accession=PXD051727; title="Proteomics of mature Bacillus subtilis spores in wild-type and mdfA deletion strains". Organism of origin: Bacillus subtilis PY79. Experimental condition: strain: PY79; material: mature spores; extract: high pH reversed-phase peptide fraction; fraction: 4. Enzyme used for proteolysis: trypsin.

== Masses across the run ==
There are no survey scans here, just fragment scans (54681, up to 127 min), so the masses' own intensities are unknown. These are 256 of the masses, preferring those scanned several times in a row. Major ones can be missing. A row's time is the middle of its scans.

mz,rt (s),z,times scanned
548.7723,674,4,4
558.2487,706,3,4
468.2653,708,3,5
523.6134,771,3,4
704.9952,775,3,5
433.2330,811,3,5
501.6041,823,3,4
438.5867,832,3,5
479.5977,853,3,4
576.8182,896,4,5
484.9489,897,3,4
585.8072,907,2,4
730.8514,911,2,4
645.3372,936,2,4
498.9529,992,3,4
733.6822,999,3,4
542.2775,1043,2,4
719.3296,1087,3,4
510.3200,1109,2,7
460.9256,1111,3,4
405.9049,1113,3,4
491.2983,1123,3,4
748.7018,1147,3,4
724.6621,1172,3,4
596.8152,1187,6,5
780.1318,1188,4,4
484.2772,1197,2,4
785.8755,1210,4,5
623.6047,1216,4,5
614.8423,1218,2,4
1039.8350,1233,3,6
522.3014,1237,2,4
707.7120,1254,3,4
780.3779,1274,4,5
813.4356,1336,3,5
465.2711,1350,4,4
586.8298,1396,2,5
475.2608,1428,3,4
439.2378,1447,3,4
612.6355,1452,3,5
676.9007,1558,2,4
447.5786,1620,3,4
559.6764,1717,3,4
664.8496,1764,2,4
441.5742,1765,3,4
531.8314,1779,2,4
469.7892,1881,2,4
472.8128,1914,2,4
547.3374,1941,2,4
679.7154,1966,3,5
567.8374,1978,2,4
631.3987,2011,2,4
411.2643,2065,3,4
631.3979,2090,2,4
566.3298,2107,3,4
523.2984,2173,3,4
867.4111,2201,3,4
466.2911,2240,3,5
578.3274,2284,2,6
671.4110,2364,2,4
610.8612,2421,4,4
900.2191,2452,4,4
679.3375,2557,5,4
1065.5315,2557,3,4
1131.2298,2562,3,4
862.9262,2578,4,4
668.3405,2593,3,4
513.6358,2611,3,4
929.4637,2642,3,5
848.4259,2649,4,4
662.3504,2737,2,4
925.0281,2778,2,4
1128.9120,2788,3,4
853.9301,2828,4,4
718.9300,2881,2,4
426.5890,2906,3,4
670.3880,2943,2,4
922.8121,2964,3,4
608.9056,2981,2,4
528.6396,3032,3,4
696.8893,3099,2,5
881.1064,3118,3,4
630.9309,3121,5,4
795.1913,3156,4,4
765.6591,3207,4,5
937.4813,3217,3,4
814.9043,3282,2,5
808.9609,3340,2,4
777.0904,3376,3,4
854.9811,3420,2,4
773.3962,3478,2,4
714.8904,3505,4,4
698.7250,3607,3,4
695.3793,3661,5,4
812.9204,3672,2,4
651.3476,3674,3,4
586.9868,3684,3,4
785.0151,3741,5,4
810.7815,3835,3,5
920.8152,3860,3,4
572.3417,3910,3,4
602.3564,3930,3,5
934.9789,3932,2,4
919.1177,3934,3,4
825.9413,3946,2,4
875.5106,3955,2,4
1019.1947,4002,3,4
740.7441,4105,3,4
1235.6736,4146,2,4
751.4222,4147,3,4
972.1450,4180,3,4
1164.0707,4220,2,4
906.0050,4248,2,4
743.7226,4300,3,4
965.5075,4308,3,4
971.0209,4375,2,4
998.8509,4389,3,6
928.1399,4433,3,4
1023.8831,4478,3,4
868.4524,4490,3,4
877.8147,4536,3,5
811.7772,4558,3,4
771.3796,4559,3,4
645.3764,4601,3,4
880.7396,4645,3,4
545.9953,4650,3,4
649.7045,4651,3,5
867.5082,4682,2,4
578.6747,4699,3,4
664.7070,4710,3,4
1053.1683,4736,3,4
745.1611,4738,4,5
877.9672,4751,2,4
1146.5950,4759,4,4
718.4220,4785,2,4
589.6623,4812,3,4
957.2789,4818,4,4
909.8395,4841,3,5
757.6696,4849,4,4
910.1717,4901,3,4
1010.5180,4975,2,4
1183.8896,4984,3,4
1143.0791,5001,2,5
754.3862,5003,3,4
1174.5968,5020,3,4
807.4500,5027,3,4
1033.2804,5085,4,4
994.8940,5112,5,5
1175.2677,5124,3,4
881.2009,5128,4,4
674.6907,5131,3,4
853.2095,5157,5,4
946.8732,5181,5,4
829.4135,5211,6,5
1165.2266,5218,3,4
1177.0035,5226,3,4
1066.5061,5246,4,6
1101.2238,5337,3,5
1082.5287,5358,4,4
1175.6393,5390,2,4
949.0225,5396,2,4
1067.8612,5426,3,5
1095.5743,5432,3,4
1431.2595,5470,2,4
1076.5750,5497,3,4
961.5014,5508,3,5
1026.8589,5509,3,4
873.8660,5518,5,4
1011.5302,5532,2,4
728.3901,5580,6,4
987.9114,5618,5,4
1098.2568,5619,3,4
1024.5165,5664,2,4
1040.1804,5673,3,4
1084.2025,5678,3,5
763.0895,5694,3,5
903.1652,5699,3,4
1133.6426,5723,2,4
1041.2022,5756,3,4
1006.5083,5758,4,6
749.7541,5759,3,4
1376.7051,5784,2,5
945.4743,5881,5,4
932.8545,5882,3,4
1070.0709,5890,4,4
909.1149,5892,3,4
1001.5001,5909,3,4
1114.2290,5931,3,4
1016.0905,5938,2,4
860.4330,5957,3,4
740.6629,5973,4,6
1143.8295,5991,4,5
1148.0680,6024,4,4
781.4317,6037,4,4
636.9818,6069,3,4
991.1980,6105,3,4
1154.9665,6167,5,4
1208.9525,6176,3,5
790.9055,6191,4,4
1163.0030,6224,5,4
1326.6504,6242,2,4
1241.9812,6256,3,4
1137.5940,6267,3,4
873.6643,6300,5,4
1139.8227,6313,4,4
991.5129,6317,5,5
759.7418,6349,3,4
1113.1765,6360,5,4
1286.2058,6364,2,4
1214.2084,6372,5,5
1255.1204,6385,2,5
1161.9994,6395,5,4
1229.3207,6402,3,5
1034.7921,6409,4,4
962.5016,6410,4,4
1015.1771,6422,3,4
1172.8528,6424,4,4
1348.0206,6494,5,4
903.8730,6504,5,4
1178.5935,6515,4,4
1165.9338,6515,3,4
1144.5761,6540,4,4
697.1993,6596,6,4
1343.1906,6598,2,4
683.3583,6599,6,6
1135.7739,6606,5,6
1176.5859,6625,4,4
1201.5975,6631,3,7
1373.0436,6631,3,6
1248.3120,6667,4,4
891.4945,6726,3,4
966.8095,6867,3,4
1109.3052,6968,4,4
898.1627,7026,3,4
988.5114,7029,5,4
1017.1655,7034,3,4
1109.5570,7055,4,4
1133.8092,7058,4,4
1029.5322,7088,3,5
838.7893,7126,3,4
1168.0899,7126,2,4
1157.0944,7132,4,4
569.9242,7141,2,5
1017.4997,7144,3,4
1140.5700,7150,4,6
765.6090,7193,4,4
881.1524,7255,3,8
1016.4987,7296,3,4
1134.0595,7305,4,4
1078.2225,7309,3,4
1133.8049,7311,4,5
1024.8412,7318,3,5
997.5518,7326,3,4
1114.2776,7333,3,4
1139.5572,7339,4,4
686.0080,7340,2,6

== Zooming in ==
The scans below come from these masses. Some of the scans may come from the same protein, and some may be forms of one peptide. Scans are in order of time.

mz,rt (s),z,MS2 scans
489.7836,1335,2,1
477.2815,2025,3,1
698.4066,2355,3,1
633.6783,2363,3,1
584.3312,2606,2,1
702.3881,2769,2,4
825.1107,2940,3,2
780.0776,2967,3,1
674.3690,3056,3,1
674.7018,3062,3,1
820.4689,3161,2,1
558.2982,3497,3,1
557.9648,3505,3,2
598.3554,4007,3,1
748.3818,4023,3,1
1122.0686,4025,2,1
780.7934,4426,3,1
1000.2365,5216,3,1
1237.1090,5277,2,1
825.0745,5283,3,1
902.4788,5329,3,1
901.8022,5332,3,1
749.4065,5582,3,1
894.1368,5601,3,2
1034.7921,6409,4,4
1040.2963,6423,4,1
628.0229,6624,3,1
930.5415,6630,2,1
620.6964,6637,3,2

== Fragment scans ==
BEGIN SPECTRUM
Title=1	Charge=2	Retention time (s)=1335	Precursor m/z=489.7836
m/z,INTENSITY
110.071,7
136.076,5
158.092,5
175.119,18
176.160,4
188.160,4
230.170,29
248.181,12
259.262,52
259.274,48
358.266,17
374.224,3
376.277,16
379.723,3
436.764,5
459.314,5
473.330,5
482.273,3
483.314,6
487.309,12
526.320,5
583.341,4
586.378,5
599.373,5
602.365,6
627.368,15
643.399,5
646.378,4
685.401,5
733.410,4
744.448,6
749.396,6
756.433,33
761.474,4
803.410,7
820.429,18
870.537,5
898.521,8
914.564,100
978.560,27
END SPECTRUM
Candidate: [+229.1629]-PGVYSAR [80%]
Labelled peaks: 175.119 y1 +R, 483.314 b3 +[+229.1629]-PGV, 646.378 b4 +Y, 733.410 b5 +S, 158.092 y1-NH3, 978.560 prec, 136.076 Y immonium, 230.170 whole tag

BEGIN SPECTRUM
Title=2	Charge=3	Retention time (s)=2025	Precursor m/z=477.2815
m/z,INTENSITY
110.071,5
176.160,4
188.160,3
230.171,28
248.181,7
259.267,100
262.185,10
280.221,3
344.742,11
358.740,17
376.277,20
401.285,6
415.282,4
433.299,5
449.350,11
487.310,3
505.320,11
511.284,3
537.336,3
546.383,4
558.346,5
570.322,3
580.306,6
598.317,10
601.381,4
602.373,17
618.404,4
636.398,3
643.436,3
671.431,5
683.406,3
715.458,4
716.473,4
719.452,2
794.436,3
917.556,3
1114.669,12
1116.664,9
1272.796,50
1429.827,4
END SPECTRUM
Candidate: [+229.1629]-HSGSITLEK[+229.1629] [90%]
Labelled peaks: 376.277 y1 +K[+229.1629], 505.320 y2 +E, 618.404 y3 +L, 719.452 y4 +T, 511.284 b3 +[+229.1629]-HSG, 598.317 b4 +S, 487.310 y2-H2O, 601.381 y3-NH3, 580.306 b4-H2O, 794.436 b6-H2O, 570.322 a4, 110.071 H immonium, 230.171 whole tag

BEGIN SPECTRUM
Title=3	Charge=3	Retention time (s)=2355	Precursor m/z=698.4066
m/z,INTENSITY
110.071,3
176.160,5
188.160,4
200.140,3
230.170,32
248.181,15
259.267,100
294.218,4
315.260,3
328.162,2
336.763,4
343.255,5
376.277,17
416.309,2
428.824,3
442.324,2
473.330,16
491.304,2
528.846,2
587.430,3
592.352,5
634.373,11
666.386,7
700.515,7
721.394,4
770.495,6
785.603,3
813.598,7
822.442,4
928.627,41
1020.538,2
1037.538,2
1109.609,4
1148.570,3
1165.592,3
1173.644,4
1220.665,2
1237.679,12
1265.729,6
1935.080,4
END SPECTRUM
Candidate: [+229.1629]-K[+229.1629]LLN[+0.9840]QSQTETDK[+229.1629] [99%]
Labelled peaks: 376.277 y1 +K[+229.1629], 491.304 y2 +D, 592.352 y3 +T, 721.394 y4 +E, 822.442 y5 +T, 1037.538 y7 +SQ, 1165.592 y8 +Q, 587.430 b1 +[+229.1629]-K[+229.1629], 294.218 b1^2, 700.515 b2 +L, 813.598 b3 +L, 928.627 b4 +N[+0.9840], 528.846 b5^2 +Q, 1148.570 y8-NH3, 785.603 a3, 230.170 whole tag

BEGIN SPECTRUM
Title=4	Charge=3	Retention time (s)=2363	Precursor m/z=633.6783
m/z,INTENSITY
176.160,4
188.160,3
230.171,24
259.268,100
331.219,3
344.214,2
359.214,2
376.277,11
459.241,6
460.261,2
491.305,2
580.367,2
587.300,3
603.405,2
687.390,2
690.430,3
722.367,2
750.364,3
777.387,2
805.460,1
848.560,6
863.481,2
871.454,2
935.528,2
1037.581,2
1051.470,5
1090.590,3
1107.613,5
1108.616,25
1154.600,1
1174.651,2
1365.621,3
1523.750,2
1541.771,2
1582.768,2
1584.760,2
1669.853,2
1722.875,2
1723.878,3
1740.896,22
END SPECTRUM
Candidate: [+229.1629]-NDQYWDK[+229.1629]DK[+229.1629] [90%]
Labelled peaks: 376.277 y1 +K[+229.1629], 491.305 y2 +D, 848.560 y3 +K[+229.1629], 344.214 b1 +[+229.1629]-N, 459.241 b2 +D, 587.300 b3 +Q, 750.364 b4 +Y, 1051.470 b6 +WD, 1523.750 b8 +K[+229.1629]D, 722.367 a4, 230.171 whole tag

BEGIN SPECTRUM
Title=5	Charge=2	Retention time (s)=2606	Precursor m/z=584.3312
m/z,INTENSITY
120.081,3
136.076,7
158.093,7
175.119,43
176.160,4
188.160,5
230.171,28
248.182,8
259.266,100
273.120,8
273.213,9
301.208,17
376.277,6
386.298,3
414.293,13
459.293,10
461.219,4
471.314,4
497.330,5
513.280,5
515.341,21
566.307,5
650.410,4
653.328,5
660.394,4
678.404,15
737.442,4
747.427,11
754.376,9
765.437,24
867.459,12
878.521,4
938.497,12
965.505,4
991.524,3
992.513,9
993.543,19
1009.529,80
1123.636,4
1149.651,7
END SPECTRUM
Candidate: [+229.1629]-ALTYSLDR [99%]
Labelled peaks: 175.119 y1 +R, 653.328 y5, 754.376 y6 +T, 867.459 y7 +L, 301.208 b1 +[+229.1629]-A, 414.293 b2 +L, 515.341 b3 +T, 678.404 b4 +Y, 765.437 b5 +S, 878.521 b6 +L, 993.543 b7 +D, 158.093 y1-NH3, 273.120 y2-NH3, 497.330 b3-H2O, 660.394 b4-H2O, 747.427 b5-H2O, 273.213 a1, 386.298 a2, 650.410 a4, 737.442 a5, 136.076 Y immonium, 230.171 whole tag

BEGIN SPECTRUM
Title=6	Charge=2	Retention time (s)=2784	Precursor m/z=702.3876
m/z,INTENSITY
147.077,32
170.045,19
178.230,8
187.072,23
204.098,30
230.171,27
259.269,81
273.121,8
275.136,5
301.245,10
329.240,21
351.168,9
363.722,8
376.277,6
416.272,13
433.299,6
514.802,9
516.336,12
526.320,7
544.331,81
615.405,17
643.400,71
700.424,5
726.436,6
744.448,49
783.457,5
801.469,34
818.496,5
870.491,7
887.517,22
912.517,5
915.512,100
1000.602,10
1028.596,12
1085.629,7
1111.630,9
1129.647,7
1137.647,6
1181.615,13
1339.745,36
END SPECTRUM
Candidate: [+229.1629]-VSQVTGNLTAGQ [99%]
Labelled peaks: 147.077 y1 +Q, 204.098 y2 +G, 275.136 y3 +A, 329.240 b1 +[+229.1629]-V, 416.272 b2 +S, 544.331 b3 +Q, 643.400 b4 +V, 744.448 b5 +T, 801.469 b6 +G, 915.512 b7 +N, 1028.596 b8 +L, 1129.647 b9 +T, 187.072 y2-NH3, 526.320 b3-H2O, 726.436 b5-H2O, 783.457 b6-H2O, 1111.630 b9-H2O, 301.245 a1, 516.336 a3, 615.405 a4, 887.517 a7, 1000.602 a8, 273.121 int TGN, 230.171 whole tag

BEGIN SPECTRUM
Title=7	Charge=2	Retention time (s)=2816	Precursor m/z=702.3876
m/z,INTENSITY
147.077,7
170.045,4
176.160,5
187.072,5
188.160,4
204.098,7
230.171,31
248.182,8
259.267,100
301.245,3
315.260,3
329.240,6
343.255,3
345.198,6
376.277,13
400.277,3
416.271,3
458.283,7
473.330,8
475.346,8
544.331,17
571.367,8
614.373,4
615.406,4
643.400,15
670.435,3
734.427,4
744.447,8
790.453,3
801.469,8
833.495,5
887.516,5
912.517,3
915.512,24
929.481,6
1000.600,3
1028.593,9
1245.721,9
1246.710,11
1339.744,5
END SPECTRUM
Same precursor as scan 6. The peaks in common include that scan's b3, b4, b5, b6, b7, b8, y1 and y2.
Candidate: [+229.1629]-VSQVTGNLTAGQ [99%]
Labelled peaks: 147.077 y1 +Q, 204.098 y2 +G, 329.240 b1 +[+229.1629]-V, 416.271 b2 +S, 544.331 b3 +Q, 643.400 b4 +V, 744.447 b5 +T, 801.469 b6 +G, 915.512 b7 +N, 1028.593 b8 +L, 187.072 y2-NH3, 301.245 a1, 615.406 a4, 887.516 a7, 1000.600 a8, 230.171 whole tag
Another precursor seems to contribute: [+229.1629]-DLIVSSSPK[+229.1629], 2+, precursor 702.43. Ions: 376.277 y1, 458.283 b2, 473.330 y2, 571.367 b3, 670.435 b4, 734.427 y5, 833.495 y6

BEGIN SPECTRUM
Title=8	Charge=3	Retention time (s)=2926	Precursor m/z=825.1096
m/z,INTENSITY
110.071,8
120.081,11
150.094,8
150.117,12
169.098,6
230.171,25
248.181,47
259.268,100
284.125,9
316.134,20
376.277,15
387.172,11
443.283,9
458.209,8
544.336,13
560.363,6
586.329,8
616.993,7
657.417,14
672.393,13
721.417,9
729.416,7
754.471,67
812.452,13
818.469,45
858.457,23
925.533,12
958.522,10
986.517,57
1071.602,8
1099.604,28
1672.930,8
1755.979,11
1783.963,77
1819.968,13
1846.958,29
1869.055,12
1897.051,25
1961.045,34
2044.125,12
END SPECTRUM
Candidate: [+229.1629]-NVTQGEQIPAM[+15.9949]AAVPPTM[+15.9949]K[+229.1629] [99%]
Labelled peaks: 376.277 y1 +K[+229.1629], 721.417 y4 +PTM[+15.9949], 818.469 y5 +P, 443.283 b2 +[+229.1629]-NV, 544.336 b3 +T, 672.393 b4 +Q, 729.416 b5 +G, 858.457 b6 +E, 986.517 b7 +Q, 1099.604 b8 +I, 560.363 y3-CH4SO, 657.417 y4-CH4SO, 754.471 y5-CH4SO, 958.522 a7, 1071.602 a8, 316.134 int PAM[+15.9949], 387.172 int PAM[+15.9949]A, 458.209 int PAM[+15.9949]AA, 230.171 whole tag

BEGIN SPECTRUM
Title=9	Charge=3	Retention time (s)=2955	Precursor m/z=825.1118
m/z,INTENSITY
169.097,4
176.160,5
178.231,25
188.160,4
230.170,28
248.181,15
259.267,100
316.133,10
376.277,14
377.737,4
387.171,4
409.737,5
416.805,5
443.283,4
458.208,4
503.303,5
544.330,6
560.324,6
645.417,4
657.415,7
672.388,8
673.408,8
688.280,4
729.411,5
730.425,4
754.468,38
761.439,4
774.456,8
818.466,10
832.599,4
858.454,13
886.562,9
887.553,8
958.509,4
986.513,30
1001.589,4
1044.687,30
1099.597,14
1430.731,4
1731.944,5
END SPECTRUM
The same precursor as scan 8 and at about the same time. The peaks in common include scan 8's b3, b4, b5, b6, b7, b8, y1 and y5.
Candidate: [+229.1629]-NVTQGEQIPAM[+15.9949]AAVPPTM[+15.9949]K[+229.1629] [99%]
Labelled peaks: 376.277 y1 +K[+229.1629], 818.466 y5, 409.737 y5^2, 443.283 b2 +[+229.1629]-NV, 544.330 b3 +T, 672.388 b4 +Q, 729.411 b5 +G, 858.454 b6 +E, 986.513 b7 +Q, 1099.597 b8 +I, 657.415 y4-CH4SO, 754.468 y5-CH4SO, 377.737 y5-CH4SO^2, 316.133 int PAM[+15.9949], 387.171 int PAM[+15.9949]A, 458.208 int PAM[+15.9949]AA, 230.170 whole tag

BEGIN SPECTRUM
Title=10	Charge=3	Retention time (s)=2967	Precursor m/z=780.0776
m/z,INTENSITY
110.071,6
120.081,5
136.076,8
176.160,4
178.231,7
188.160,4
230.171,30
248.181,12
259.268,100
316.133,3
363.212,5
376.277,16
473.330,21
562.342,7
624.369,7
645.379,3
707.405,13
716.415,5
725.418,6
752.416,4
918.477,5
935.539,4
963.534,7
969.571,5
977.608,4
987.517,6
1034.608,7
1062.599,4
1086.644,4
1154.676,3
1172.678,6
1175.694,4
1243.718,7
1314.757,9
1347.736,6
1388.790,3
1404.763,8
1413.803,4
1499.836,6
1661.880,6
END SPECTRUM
Candidate: [+229.1629]-GHTVTIGGQLYSDAM[+15.9949]GEK[+229.1629] [60%]
Labelled peaks: 376.277 y1 +K[+229.1629], 562.342 y3 +GE, 624.369 b4, 725.418 b5 +T, 363.212 b5^2, 645.379 y4-CH4SO, 716.415 y5-CH4SO, 918.477 y7-CH4SO, 707.405 b5-H2O, 1062.599 b9-H2O, 110.071 H immonium, 136.076 Y immonium, 230.171 whole tag

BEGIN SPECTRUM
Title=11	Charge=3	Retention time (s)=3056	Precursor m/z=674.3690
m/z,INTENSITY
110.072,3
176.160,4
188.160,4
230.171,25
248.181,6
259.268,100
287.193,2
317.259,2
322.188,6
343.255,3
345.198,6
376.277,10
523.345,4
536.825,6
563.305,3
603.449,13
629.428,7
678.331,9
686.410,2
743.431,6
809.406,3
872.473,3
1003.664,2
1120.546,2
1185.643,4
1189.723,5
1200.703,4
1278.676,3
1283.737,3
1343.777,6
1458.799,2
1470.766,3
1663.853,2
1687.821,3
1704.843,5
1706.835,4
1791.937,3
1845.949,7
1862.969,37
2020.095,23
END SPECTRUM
Candidate: [+229.1629]-GFEDNK[+229.1629]EGYFK[+229.1629] [90%]
Labelled peaks: 376.277 y1 +K[+229.1629], 523.345 y2 +F, 686.410 y3 +Y, 743.431 y4 +G, 872.473 y5 +E, 1343.777 y7 +NK[+229.1629], 1458.799 y8 +D, 287.193 b1 +[+229.1629]-G, 563.305 b3 +FE, 678.331 b4 +D, 1278.676 b7 +NK[+229.1629]E, 230.171 whole tag

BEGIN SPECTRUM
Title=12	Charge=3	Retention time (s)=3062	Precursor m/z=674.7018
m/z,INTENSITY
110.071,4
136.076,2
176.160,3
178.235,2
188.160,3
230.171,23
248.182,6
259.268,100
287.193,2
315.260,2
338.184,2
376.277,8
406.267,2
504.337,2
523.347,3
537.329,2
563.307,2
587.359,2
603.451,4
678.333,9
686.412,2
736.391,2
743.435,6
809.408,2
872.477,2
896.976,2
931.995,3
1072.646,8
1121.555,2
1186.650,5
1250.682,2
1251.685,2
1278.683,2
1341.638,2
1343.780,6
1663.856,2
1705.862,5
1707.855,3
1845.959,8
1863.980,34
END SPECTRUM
Candidate: [+229.1629]-GFEDNK[+229.1629]EGYFK[+229.1629] as its M+1 isotope [99%]
Labelled peaks: 376.277 y1 +K[+229.1629], 523.347 y2 +F, 686.412 y3 +Y, 743.435 y4 +G, 872.477 y5 +E, 1343.780 y7 +NK[+229.1629], 287.193 b1 +[+229.1629]-G, 563.307 b3 +FE, 678.333 b4 +D, 1278.683 b7 +NK[+229.1629]E, 406.267 a2, 1250.682 a7, 136.076 Y immonium, 230.171 whole tag, 1251.685 a7+i

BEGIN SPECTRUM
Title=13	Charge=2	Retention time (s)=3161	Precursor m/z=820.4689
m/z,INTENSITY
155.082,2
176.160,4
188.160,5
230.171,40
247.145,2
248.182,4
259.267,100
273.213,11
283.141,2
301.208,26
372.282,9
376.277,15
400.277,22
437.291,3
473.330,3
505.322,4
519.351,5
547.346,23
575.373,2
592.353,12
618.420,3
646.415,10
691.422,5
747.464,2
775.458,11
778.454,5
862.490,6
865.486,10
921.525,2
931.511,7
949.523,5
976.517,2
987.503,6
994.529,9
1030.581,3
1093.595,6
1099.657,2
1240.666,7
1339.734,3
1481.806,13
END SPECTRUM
Candidate: [+229.1629]-AVFVESSVSEK[+229.1629] [99%]
Labelled peaks: 376.277 y1 +K[+229.1629], 505.322 y2 +E, 592.353 y3 +S, 691.422 y4 +V, 778.454 y5 +S, 865.486 y6 +S, 994.529 y7 +E, 1093.595 y8 +V, 1240.666 y9 +F, 1339.734 y10 +V, 301.208 b1 +[+229.1629]-A, 400.277 b2 +V, 547.346 b3 +F, 646.415 b4 +V, 775.458 b5 +E, 862.490 b6 +S, 949.523 b7 +S, 976.517 y7-H2O, 931.511 b7-H2O, 1030.581 b8-H2O, 273.213 a1, 372.282 a2, 519.351 a3, 618.420 a4, 747.464 a5, 921.525 a7, 247.145 int VF, 230.171 whole tag

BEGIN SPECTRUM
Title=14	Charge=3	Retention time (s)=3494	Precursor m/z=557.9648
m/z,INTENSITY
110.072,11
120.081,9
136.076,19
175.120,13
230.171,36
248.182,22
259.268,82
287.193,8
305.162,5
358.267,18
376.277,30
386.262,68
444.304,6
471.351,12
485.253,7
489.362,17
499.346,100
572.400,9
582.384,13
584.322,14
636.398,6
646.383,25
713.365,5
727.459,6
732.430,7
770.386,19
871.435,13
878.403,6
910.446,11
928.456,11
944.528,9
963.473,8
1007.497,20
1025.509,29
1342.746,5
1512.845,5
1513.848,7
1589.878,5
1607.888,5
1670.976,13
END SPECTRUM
Candidate: [+229.1629]-GVIM[+15.9949]PGTGEVYFR as its M+1 isotope [99%]
Labelled peaks: 175.120 y1 +R, 485.253 y3 +YF, 584.322 y4 +V, 713.365 y5 +E, 770.386 y6 +G, 871.435 y7 +T, 928.456 y8 +G, 1025.509 y9 +P, 287.193 b1 +[+229.1629]-G, 386.262 b2 +V, 499.346 b3 +I, 646.383 b4 +M[+15.9949], 305.162 y2-NH3, 910.446 y8-H2O, 1007.497 y9-H2O, 582.384 b4-CH4SO, 358.267 a2, 471.351 a3, 120.081 F immonium, 136.076 Y immonium, 230.171 whole tag

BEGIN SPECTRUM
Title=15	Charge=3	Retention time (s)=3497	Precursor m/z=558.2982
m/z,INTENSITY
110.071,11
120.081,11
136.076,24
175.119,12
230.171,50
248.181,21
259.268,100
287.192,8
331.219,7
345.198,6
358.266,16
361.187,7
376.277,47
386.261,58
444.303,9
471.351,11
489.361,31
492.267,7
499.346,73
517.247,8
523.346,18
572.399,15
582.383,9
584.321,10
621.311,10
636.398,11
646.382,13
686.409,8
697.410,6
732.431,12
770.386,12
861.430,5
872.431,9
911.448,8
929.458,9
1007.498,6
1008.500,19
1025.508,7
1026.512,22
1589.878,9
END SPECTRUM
Candidate: [+229.1629]-GVIM[+15.9949]PGTGEVYFR as its M+2 isotope [99%]
Labelled peaks: 175.119 y1 +R, 584.321 y4 +VYF, 770.386 y6 +GE, 1025.508 y9 +PGT, 287.192 b1 +[+229.1629]-G, 386.261 b2 +V, 499.346 b3 +I, 646.382 b4 +M[+15.9949], 1007.498 y9-H2O, 582.383 b4-CH4SO, 358.266 a2, 471.351 a3, 120.081 F immonium, 136.076 Y immonium, 230.171 whole tag, 1008.500 y9-H2O+i, 1026.512 y9+i

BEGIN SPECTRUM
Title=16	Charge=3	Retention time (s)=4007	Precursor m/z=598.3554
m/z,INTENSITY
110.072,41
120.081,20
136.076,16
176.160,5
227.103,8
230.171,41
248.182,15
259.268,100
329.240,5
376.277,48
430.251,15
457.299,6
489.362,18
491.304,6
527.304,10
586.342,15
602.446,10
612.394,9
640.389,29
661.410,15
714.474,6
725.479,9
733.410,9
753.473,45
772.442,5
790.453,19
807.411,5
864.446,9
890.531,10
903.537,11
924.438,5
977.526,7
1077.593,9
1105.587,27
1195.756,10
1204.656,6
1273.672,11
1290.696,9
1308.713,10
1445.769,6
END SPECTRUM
Candidate: [+229.1629]-AEPILHIEGLDK[+229.1629] [99%]
Labelled peaks: 376.277 y1 +K[+229.1629], 491.304 y2 +D, 661.410 y4 +GL, 790.453 y5 +E, 903.537 y6 +I, 430.251 b2 +[+229.1629]-AE, 527.304 b3 +P, 640.389 b4 +I, 753.473 b5 +L, 890.531 b6 +H, 772.442 y5-H2O, 586.342 b9-H2O^2, 612.394 a4, 725.479 a5, 227.103 int EP, 110.072 H immonium, 230.171 whole tag

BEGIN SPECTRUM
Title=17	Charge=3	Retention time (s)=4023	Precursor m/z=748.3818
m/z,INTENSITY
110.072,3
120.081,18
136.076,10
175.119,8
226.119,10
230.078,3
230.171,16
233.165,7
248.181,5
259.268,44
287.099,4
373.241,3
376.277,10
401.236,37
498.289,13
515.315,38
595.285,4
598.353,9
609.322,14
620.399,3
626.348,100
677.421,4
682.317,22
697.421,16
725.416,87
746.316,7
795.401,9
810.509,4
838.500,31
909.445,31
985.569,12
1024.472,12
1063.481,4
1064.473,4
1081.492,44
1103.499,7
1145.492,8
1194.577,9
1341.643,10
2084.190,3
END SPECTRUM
Candidate: [+229.1629]-GNPQVIFIGNNISSSYM[+15.9949]R as its M+1 isotope [75%]
Labelled peaks: 175.119 y1 +R, 746.316 y6, 401.236 b2 +[+229.1629]-GN, 498.289 b3 +P, 626.348 b4 +Q, 725.416 b5 +V, 838.500 b6 +I, 985.569 b7 +F, 595.285 y5-CH4SO, 682.317 y6-CH4SO, 795.401 y7-CH4SO, 909.445 y8-CH4SO, 609.322 b4-NH3, 373.241 a2, 598.353 a4, 697.421 a5, 810.509 a6, 226.119 int PQ, 120.081 F immonium, 136.076 Y immonium, 230.171 whole tag

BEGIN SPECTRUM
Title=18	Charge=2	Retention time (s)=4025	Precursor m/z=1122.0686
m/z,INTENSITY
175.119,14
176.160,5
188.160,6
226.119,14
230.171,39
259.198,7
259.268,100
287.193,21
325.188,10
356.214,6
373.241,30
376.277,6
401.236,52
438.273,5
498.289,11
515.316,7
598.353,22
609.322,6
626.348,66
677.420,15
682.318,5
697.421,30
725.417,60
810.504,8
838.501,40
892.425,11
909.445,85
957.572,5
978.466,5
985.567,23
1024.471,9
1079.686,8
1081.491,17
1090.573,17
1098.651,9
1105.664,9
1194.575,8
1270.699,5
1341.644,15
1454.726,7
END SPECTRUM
Candidate: [+229.1629]-WNTNAGDDYVSNGPFK[+229.1629] [60%]
Labelled peaks: 376.277 y1 +K[+229.1629], 677.420 y4 +GPF, 230.171 whole tag

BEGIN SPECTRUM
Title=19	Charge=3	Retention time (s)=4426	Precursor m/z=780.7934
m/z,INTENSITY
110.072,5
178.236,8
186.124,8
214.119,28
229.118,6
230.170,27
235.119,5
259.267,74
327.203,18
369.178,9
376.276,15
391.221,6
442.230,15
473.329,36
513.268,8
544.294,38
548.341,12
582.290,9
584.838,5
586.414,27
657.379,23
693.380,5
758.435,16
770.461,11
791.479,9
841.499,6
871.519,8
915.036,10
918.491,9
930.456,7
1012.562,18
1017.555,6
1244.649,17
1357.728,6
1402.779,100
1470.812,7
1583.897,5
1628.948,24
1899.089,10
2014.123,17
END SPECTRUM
Candidate: none found

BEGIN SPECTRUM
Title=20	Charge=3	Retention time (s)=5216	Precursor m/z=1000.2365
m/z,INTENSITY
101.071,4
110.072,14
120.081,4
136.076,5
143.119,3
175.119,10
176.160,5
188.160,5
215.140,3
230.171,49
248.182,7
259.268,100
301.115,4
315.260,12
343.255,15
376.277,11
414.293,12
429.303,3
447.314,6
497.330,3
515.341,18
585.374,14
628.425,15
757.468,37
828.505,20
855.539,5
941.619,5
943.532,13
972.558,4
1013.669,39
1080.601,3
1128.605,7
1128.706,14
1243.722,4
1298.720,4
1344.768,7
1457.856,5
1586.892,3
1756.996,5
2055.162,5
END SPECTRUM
Candidate: [+229.1629]-IATLEAN[+0.9840]GQLGIELTDDAK[+229.1629]PLTVR as its M+1 isotope [90%]
Labelled peaks: 175.119 y1 +R, 585.374 y5, 1013.669 y7 +AK[+229.1629], 1128.706 y8 +D, 1243.722 y9 +D, 1344.768 y10 +T, 1457.856 y11 +L, 1586.892 y12 +E, 1756.996 y14 +GI, 2055.162 y17 +GQL, 343.255 b1 +[+229.1629]-I, 414.293 b2 +A, 515.341 b3 +T, 628.425 b4 +L, 757.468 b5 +E, 828.505 b6 +A, 943.532 b7 +N[+0.9840], 1128.605 b9 +GQ, 1298.720 b11 +LG, 497.330 b3-H2O, 315.260 a1, 215.140 int TL, 301.115 int N[+0.9840]GQ, 429.303 int AK[+229.1629], 101.071 Q immonium, 230.171 whole tag

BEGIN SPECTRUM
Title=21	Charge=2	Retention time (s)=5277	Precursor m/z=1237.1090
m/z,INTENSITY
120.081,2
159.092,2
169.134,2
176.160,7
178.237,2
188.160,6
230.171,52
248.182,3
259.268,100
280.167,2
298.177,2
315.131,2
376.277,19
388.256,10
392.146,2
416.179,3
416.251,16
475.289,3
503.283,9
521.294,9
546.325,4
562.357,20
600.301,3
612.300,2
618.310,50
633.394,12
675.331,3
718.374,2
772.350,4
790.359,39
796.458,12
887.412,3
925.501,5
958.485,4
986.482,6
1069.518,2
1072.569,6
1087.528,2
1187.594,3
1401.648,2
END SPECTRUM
Candidate: [+229.1629]-WSN[+0.9840]GDPVTAQDFEYAWK[+229.1629] [99%]
Labelled peaks: 376.277 y1 +K[+229.1629], 562.357 y2 +W, 633.394 y3 +A, 796.458 y4 +Y, 925.501 y5 +E, 1072.569 y6 +F, 1187.594 y7 +D, 416.251 b1 +[+229.1629]-W, 503.283 b2 +S, 618.310 b3 +N[+0.9840], 675.331 b4 +G, 790.359 b5 +D, 887.412 b6 +P, 986.482 b7 +V, 1087.528 b8 +T, 1401.648 b11 +AQD, 600.301 b3-H2O, 772.350 b5-H2O, 1069.518 b8-H2O, 388.256 a1, 475.289 a2, 958.485 a7, 280.167 int PVT-H2O, 298.177 int PVT, 315.131 int AQD, 392.146 int DFE, 416.179 int TAQD, 612.300 int PVTAQD, 120.081 F immonium, 159.092 W immonium, 230.171 whole tag

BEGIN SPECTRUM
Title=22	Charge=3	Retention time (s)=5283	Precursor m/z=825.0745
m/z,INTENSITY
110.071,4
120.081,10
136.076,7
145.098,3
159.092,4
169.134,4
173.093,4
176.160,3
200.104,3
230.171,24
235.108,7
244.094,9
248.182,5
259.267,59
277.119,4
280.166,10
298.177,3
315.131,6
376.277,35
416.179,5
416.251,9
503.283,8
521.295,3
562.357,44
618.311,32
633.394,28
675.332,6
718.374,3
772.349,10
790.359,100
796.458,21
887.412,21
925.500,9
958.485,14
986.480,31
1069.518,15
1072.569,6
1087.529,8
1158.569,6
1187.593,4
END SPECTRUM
The same neutral mass as scan 21, in a different charge state and at about the same time. Shared peaks include that scan's b8, y1, y2, y3, y4, y5, y6 and y7.
Candidate: [+229.1629]-WSN[+0.9840]GDPVTAQDFEYAWK[+229.1629] [99%]
Labelled peaks: 376.277 y1 +K[+229.1629], 562.357 y2 +W, 633.394 y3 +A, 796.458 y4 +Y, 925.500 y5 +E, 1072.569 y6 +F, 1187.593 y7 +D, 416.251 b1 +[+229.1629]-W, 503.283 b2 +S, 618.311 b3 +N[+0.9840], 675.332 b4 +G, 790.359 b5 +D, 887.412 b6 +P, 986.480 b7 +V, 1087.529 b8 +T, 1158.569 b9 +A, 772.349 b5-H2O, 1069.518 b8-H2O, 958.485 a7, 145.098 int TA-CO, 173.093 int TA, 200.104 int AQ, 235.108 int YA, 244.094 int QD, 277.119 int FE, 280.166 int PVT-H2O, 298.177 int PVT, 315.131 int AQD, 416.179 int TAQD, 120.081 F immonium, 136.076 Y immonium, 159.092 W immonium, 230.171 whole tag

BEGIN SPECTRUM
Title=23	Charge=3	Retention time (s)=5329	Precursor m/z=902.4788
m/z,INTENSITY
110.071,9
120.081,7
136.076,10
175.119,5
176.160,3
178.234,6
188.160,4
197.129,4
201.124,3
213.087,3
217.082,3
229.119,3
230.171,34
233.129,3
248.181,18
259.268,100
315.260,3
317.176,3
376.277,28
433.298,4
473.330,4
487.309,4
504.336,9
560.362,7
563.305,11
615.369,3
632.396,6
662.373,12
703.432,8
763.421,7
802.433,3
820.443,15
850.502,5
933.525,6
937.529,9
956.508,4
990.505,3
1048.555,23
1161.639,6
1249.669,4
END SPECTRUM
Candidate: [+229.1629]-GFEVTGIDLSEEM[+15.9949]LSFAQQK[+229.1629] as its M+2 isotope [90%]
Labelled peaks: 376.277 y1 +K[+229.1629], 504.336 y2 +Q, 632.396 y3 +Q, 703.432 y4 +A, 850.502 y5 +F, 937.529 y6 +S, 563.305 b3 +[+229.1629]-GFE, 662.373 b4 +V, 763.421 b5 +T, 820.443 b6 +G, 933.525 b7 +I, 1048.555 b8 +D, 1161.639 b9 +L, 487.309 y2-NH3, 615.369 y3-NH3, 802.433 b6-H2O, 201.124 int VT, 217.082 int SE, 229.119 int EV, 120.081 F immonium, 230.171 whole tag

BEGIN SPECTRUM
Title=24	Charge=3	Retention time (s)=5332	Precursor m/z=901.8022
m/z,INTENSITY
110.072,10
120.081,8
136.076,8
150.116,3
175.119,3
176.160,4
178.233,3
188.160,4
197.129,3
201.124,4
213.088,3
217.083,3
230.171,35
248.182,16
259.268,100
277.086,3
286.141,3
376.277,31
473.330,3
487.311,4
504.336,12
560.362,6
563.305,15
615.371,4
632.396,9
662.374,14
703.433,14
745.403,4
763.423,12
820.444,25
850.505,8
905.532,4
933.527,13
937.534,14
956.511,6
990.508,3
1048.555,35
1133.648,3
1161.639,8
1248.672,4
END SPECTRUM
Candidate: [+229.1629]-GFEVTGIDLSEEM[+15.9949]LSFAQQK[+229.1629] [99%]
Labelled peaks: 376.277 y1 +K[+229.1629], 504.336 y2 +Q, 632.396 y3 +Q, 703.433 y4 +A, 850.505 y5 +F, 937.534 y6 +S, 563.305 b3 +[+229.1629]-GFE, 662.374 b4 +V, 763.423 b5 +T, 820.444 b6 +G, 933.527 b7 +I, 1048.555 b8 +D, 1161.639 b9 +L, 1248.672 b10 +S, 487.311 y2-NH3, 615.371 y3-NH3, 905.532 a7, 1133.648 a9, 201.124 int VT, 217.083 int SE, 277.086 int EM[+15.9949], 286.141 int GID, 120.081 F immonium, 230.171 whole tag

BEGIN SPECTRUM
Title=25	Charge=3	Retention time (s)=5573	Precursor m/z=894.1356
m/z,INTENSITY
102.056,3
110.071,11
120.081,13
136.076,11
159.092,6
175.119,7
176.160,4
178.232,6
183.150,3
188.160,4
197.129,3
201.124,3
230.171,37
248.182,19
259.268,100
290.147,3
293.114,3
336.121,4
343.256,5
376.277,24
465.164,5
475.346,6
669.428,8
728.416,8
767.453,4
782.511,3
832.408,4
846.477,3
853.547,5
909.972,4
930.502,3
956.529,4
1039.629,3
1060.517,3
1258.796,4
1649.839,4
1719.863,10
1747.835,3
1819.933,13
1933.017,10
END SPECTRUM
Candidate: [+229.1629]-DLGVNVELDNSEWNVYIDK[+229.1629] [55%]; [+229.1629]-NLGVDVELDNSEWNVYIDK[+229.1629] [5%]
Labelled peaks (best match): 376.277 y1 +K[+229.1629], 767.453 y4 +YID, 728.416 b5, 956.529 b7 +VE, 102.056 E immonium, 136.076 Y immonium, 159.092 W immonium, 230.171 whole tag

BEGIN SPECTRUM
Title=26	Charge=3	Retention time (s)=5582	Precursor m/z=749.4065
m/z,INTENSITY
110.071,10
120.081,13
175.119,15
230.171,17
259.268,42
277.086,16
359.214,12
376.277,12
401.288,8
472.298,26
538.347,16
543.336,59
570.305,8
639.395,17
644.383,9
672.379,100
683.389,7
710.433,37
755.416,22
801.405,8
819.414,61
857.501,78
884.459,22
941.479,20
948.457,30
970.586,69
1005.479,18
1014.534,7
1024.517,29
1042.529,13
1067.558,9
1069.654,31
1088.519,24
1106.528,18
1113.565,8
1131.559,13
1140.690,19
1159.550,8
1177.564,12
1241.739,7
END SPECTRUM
Candidate: [+229.1629]-ELAEM[+15.9949]EGTAVLFATHLLR [99%]
Labelled peaks: 175.119 y1 +R, 401.288 y3 +LL, 538.347 y4 +H, 639.395 y5 +T, 710.433 y6 +A, 857.501 y7 +F, 970.586 y8 +L, 1069.654 y9 +V, 1140.690 y10 +A, 1241.739 y11 +T, 359.214 b1 +[+229.1629]-E, 472.298 b2 +L, 543.336 b3 +A, 672.379 b4 +E, 819.414 b5 +M[+15.9949], 948.457 b6 +E, 1005.479 b7 +G, 1106.528 b8 +T, 1177.564 b9 +A, 755.416 b5-CH4SO, 801.405 b5-H2O, 884.459 b6-CH4SO, 941.479 b7-CH4SO, 1042.529 b8-CH4SO, 1088.519 b8-H2O, 1113.565 b9-CH4SO, 1159.550 b9-H2O, 644.383 a4, 277.086 int EM[+15.9949], 110.071 H immonium, 120.081 F immonium, 230.171 whole tag

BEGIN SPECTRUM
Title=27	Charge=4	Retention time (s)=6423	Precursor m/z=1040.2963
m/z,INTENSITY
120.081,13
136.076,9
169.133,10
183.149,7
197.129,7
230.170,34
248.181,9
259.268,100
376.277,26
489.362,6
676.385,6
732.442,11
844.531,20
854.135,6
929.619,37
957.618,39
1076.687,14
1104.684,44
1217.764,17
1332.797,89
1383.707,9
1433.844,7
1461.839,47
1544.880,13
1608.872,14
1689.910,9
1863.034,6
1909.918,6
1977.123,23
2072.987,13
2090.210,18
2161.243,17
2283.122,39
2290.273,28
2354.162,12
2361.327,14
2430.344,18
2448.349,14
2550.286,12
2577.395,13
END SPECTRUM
Candidate: [+229.1629]-K[+229.1629]AEGIFIDEM[+15.9949]PVAPIYFYTDTWVQDENLK[+229.1629], carrying a sodium ion in place of a proton (+21.982 Da) at an undetermined site [90%]
Labelled peaks: 376.277 y1 +K[+229.1629], 489.362 y2 +L, 732.442 y4 +EN, 1909.918 y13, 2072.987 y14 +Y, 2283.122 y16 +PI, 2354.162 y17 +A, 2550.286 y19 +PV, 844.531 b4, 957.618 b5 +I, 1104.684 b6 +F, 1217.764 b7 +I, 1332.797 b8 +D, 1461.839 b9 +E, 1608.872 b10 +M[+15.9949], 1544.880 b10-CH4SO, 929.619 a5, 1076.687 a6, 1433.844 a9, 169.133 int PV-CO, 197.129 int PV, 120.081 F immonium, 136.076 Y immonium, 230.170 whole tag

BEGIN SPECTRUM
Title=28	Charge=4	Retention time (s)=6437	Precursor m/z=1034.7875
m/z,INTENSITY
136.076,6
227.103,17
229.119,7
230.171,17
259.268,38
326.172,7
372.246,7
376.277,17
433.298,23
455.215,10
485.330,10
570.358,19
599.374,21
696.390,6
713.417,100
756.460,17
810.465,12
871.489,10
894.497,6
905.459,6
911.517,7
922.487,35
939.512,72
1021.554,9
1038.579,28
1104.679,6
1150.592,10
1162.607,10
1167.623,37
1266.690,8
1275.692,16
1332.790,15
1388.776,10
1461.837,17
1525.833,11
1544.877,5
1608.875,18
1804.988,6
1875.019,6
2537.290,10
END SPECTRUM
Candidate: [+229.1629]-AALNNPEVEVVAVNDLTDANM[+15.9949]LAHLLQYDSVHGK[+229.1629] as its M+1 isotope [90%]
Labelled peaks: 376.277 y1 +K[+229.1629], 433.298 y2 +G, 570.358 y3 +H, 756.460 y5 +SV, 871.489 y6 +D, 1162.607 y8 +QY, 1275.692 y9 +L, 1388.776 y10 +L, 1525.833 y11 +H, 372.246 b2 +[+229.1629]-AA, 485.330 b3 +L, 599.374 b4 +N, 713.417 b5 +N, 810.465 b6 +P, 939.512 b7 +E, 1038.579 b8 +V, 1167.623 b9 +E, 1266.690 b10 +V, 696.390 b5-NH3, 922.487 b7-NH3, 1150.592 b9-NH3, 911.517 a7, 227.103 int PE, 229.119 int EV, 326.172 int PEV, 455.215 int PEVE, 136.076 Y immonium, 230.171 whole tag

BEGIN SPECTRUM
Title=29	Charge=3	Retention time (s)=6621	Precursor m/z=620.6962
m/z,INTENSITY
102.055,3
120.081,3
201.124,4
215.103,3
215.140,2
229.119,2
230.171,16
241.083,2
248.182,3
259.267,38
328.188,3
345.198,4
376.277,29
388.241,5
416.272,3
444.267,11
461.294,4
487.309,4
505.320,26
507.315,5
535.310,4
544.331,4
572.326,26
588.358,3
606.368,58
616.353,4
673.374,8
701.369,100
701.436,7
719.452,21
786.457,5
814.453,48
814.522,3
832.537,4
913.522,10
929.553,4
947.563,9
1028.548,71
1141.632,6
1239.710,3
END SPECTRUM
Candidate: [+229.1629]-DVQELVDLLTEK[+229.1629] [99%]
Labelled peaks: 376.277 y1 +K[+229.1629], 505.320 y2 +E, 606.368 y3 +T, 719.452 y4 +L, 832.537 y5 +L, 947.563 y6 +D, 345.198 b1 +[+229.1629]-D, 444.267 b2 +V, 572.326 b3 +Q, 701.369 b4 +E, 814.453 b5 +L, 913.522 b6 +V, 1028.548 b7 +D, 1141.632 b8 +L, 487.309 y2-H2O, 588.358 y3-H2O, 701.436 y4-H2O, 814.522 y5-H2O, 929.553 y6-H2O, 416.272 a2, 544.331 a3, 673.374 a4, 786.457 a5, 201.124 int DL-CO, 215.103 int VD, 215.140 int LT, 229.119 int DL, 328.188 int LVD, 102.055 E immonium, 230.171 whole tag

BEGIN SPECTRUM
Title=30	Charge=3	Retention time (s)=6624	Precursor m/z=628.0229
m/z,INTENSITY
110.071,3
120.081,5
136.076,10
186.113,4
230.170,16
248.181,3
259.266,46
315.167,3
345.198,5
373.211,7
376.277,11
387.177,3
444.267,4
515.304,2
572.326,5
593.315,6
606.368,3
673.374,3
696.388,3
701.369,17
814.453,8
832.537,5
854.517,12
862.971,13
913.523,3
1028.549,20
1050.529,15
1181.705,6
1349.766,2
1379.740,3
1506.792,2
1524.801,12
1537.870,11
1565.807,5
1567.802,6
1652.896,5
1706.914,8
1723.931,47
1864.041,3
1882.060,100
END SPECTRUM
Relative to scan 29, the neutral mass is about 21.98 Da heavier. Recurring here: that scan's b2, b3, b4, b5, b6, y1, y3 and y5. Shifted by that mass: that scan's b7 to 1050.529.
Candidate: [+229.1629]-DVQELVDLLTEK[+229.1629], carrying a sodium ion in place of a proton (+21.982 Da) at an undetermined site [90%]
Labelled peaks: 376.277 y1 +K[+229.1629], 606.368 y3 +TE, 832.537 y5 +LL, 1181.705 y8 +LVD[+21.9819], 1537.870 y11 +VQE, 345.198 b1 +[+229.1629]-D, 444.267 b2 +V, 572.326 b3 +Q, 701.369 b4 +E, 814.453 b5 +L, 913.523 b6 +V, 1050.529 b7 +D[+21.9819], 1506.792 b11, 673.374 a4, 1882.060 prec, 230.170 whole tag

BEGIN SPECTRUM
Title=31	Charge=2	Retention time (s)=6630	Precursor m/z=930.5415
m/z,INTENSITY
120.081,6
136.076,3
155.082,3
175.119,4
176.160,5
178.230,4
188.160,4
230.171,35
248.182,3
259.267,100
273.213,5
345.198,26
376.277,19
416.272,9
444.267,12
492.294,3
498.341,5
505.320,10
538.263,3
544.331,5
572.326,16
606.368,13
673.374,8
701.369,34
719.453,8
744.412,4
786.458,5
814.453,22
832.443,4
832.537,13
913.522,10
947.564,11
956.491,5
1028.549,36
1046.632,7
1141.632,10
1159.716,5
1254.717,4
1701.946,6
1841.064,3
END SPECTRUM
The same neutral mass as scan 29, in a different charge state and at about the same time. Recurring here: that scan's b7, b8, y1, y2, y3, y4, y5 and y6.
Candidate: [+229.1629]-DVQELVDLLTEK[+229.1629] [99%]
Labelled peaks: 376.277 y1 +K[+229.1629], 505.320 y2 +E, 606.368 y3 +T, 719.453 y4 +L, 832.537 y5 +L, 947.564 y6 +D, 1046.632 y7 +V, 1159.716 y8 +L, 345.198 b1 +[+229.1629]-D, 444.267 b2 +V, 572.326 b3 +Q, 701.369 b4 +E, 814.453 b5 +L, 913.522 b6 +V, 1028.549 b7 +D, 1141.632 b8 +L, 1254.717 b9 +L, 416.272 a2, 544.331 a3, 673.374 a4, 786.458 a5, 230.171 whole tag

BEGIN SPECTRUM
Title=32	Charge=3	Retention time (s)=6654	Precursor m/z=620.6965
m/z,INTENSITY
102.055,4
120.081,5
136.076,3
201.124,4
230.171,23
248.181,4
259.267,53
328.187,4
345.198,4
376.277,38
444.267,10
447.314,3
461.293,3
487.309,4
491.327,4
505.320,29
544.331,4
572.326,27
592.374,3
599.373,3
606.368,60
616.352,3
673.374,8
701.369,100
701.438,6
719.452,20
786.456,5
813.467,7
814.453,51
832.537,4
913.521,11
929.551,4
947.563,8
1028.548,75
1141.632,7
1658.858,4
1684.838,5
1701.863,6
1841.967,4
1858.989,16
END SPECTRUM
The same neutral mass as scan 31, in a different charge state and at about the same time. Recurring here: that scan's b7, b8, y1, y2, y3, y4, y5 and y6.
Candidate: [+229.1629]-DVQELVDLLTEK[+229.1629] [99%]
Labelled peaks: 376.277 y1 +K[+229.1629], 505.320 y2 +E, 606.368 y3 +T, 719.452 y4 +L, 832.537 y5 +L, 947.563 y6 +D, 345.198 b1 +[+229.1629]-D, 444.267 b2 +V, 572.326 b3 +Q, 701.369 b4 +E, 814.453 b5 +L, 913.521 b6 +V, 1028.548 b7 +D, 1141.632 b8 +L, 487.309 y2-H2O, 701.438 y4-H2O, 929.551 y6-H2O, 544.331 a3, 673.374 a4, 786.456 a5, 328.187 int LVD, 102.055 E immonium, 230.171 whole tag

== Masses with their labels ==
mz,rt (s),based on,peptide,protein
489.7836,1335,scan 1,[+229.1629]-PGVYSAR (uncertain),-
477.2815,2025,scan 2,[+229.1629]-HSGSITLEK[+229.1629],oppA
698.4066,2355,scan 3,[+229.1629]-K[+229.1629]LLN[+0.9840]QSQTETDK[+229.1629],oppA
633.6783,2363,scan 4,[+229.1629]-NDQYWDK[+229.1629]DK[+229.1629],oppA
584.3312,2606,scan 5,[+229.1629]-ALTYSLDR,oppA
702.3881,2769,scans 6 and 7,[+229.1629]-VSQVTGNLTAGQ,yhcB
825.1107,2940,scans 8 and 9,[+229.1629]-NVTQGEQIPAM[+15.9949]AAVPPTM[+15.9949]K[+229.1629],a variant or close relative of oppA
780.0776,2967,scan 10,[+229.1629]-GHTVTIGGQLYSDAM[+15.9949]GEK[+229.1629] (uncertain),"mntA, if the peptide is right"
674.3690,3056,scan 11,[+229.1629]-GFEDNK[+229.1629]EGYFK[+229.1629],oppA
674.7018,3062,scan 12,[+229.1629]-GFEDNK[+229.1629]EGYFK[+229.1629] as its M+1 isotope,oppA
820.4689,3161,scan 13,[+229.1629]-AVFVESSVSEK[+229.1629],mntA
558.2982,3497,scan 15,[+229.1629]-GVIM[+15.9949]PGTGEVYFR as its M+2 isotope,oppA
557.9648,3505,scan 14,[+229.1629]-GVIM[+15.9949]PGTGEVYFR as its M+1 isotope,oppA
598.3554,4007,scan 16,[+229.1629]-AEPILHIEGLDK[+229.1629],ydbJ
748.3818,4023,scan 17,[+229.1629]-GNPQVIFIGNNISSSYM[+15.9949]R as its M+1 isotope (uncertain),"pgi, if the peptide is right"
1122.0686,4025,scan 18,[+229.1629]-WNTNAGDDYVSNGPFK[+229.1629] (uncertain),"oppA, if the peptide is right"
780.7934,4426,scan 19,unlabelled,-
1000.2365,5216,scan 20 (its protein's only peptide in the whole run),[+229.1629]-IATLEAN[+0.9840]GQLGIELTDDAK[+229.1629]PLTVR as its M+1 isotope,ydfR (rests on one peptide)
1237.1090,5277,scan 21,[+229.1629]-WSN[+0.9840]GDPVTAQDFEYAWK[+229.1629],oppA
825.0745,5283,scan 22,[+229.1629]-WSN[+0.9840]GDPVTAQDFEYAWK[+229.1629],oppA
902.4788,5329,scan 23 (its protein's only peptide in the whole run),[+229.1629]-GFEVTGIDLSEEM[+15.9949]LSFAQQK[+229.1629] as its M+2 isotope,yqeM (rests on one peptide)
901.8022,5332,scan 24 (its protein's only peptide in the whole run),[+229.1629]-GFEVTGIDLSEEM[+15.9949]LSFAQQK[+229.1629],yqeM (rests on one peptide)
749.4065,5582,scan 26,[+229.1629]-ELAEM[+15.9949]EGTAVLFATHLLR,ydbJ
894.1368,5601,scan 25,[+229.1629]-DLGVNVELDNSEWNVYIDK[+229.1629] (uncertain),-
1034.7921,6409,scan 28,[+229.1629]-AALNNPEVEVVAVNDLTDANM[+15.9949]LAHLLQYDSVHGK[+229.1629] as its M+1 isotope,gapA
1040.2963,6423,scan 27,"[+229.1629]-K[+229.1629]AEGIFIDEM[+15.9949]PVAPIYFYTDTWVQDENLK[+229.1629] plus a sodium ion in place of a proton (+21.982 Da), site not determined",oppA
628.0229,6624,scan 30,[+229.1629]-DVQELVDLLTEK[+229.1629] with a sodium ion in place of a proton (+21.982 Da) (unlocalised),mntA
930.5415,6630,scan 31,[+229.1629]-DVQELVDLLTEK[+229.1629],mntA
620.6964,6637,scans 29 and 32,[+229.1629]-DVQELVDLLTEK[+229.1629],mntA

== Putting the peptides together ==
- Scans 2, 3, 4, 5, 8, 9, 11, 12, 14, 15, 21, 22 and 27: 9 peptides of Oligopeptide-binding protein OppA (oppA, P24141) or of its close relatives. Scan 18 may belong here too.
- Scans 13, 29, 30, 31 and 32: 2 peptides of Manganese-binding lipoprotein MntA (mntA, O34385). These scans cover residues 228-239 and 243-253 of its 306 residues. Scan 10 may belong here too.
- Scans 16 and 26: 2 peptides of Uncharacterized ABC transporter ATP-binding protein YdbJ (ydbJ, P96605). These scans cover residues 2-13 and 178-195 of its 308 residues.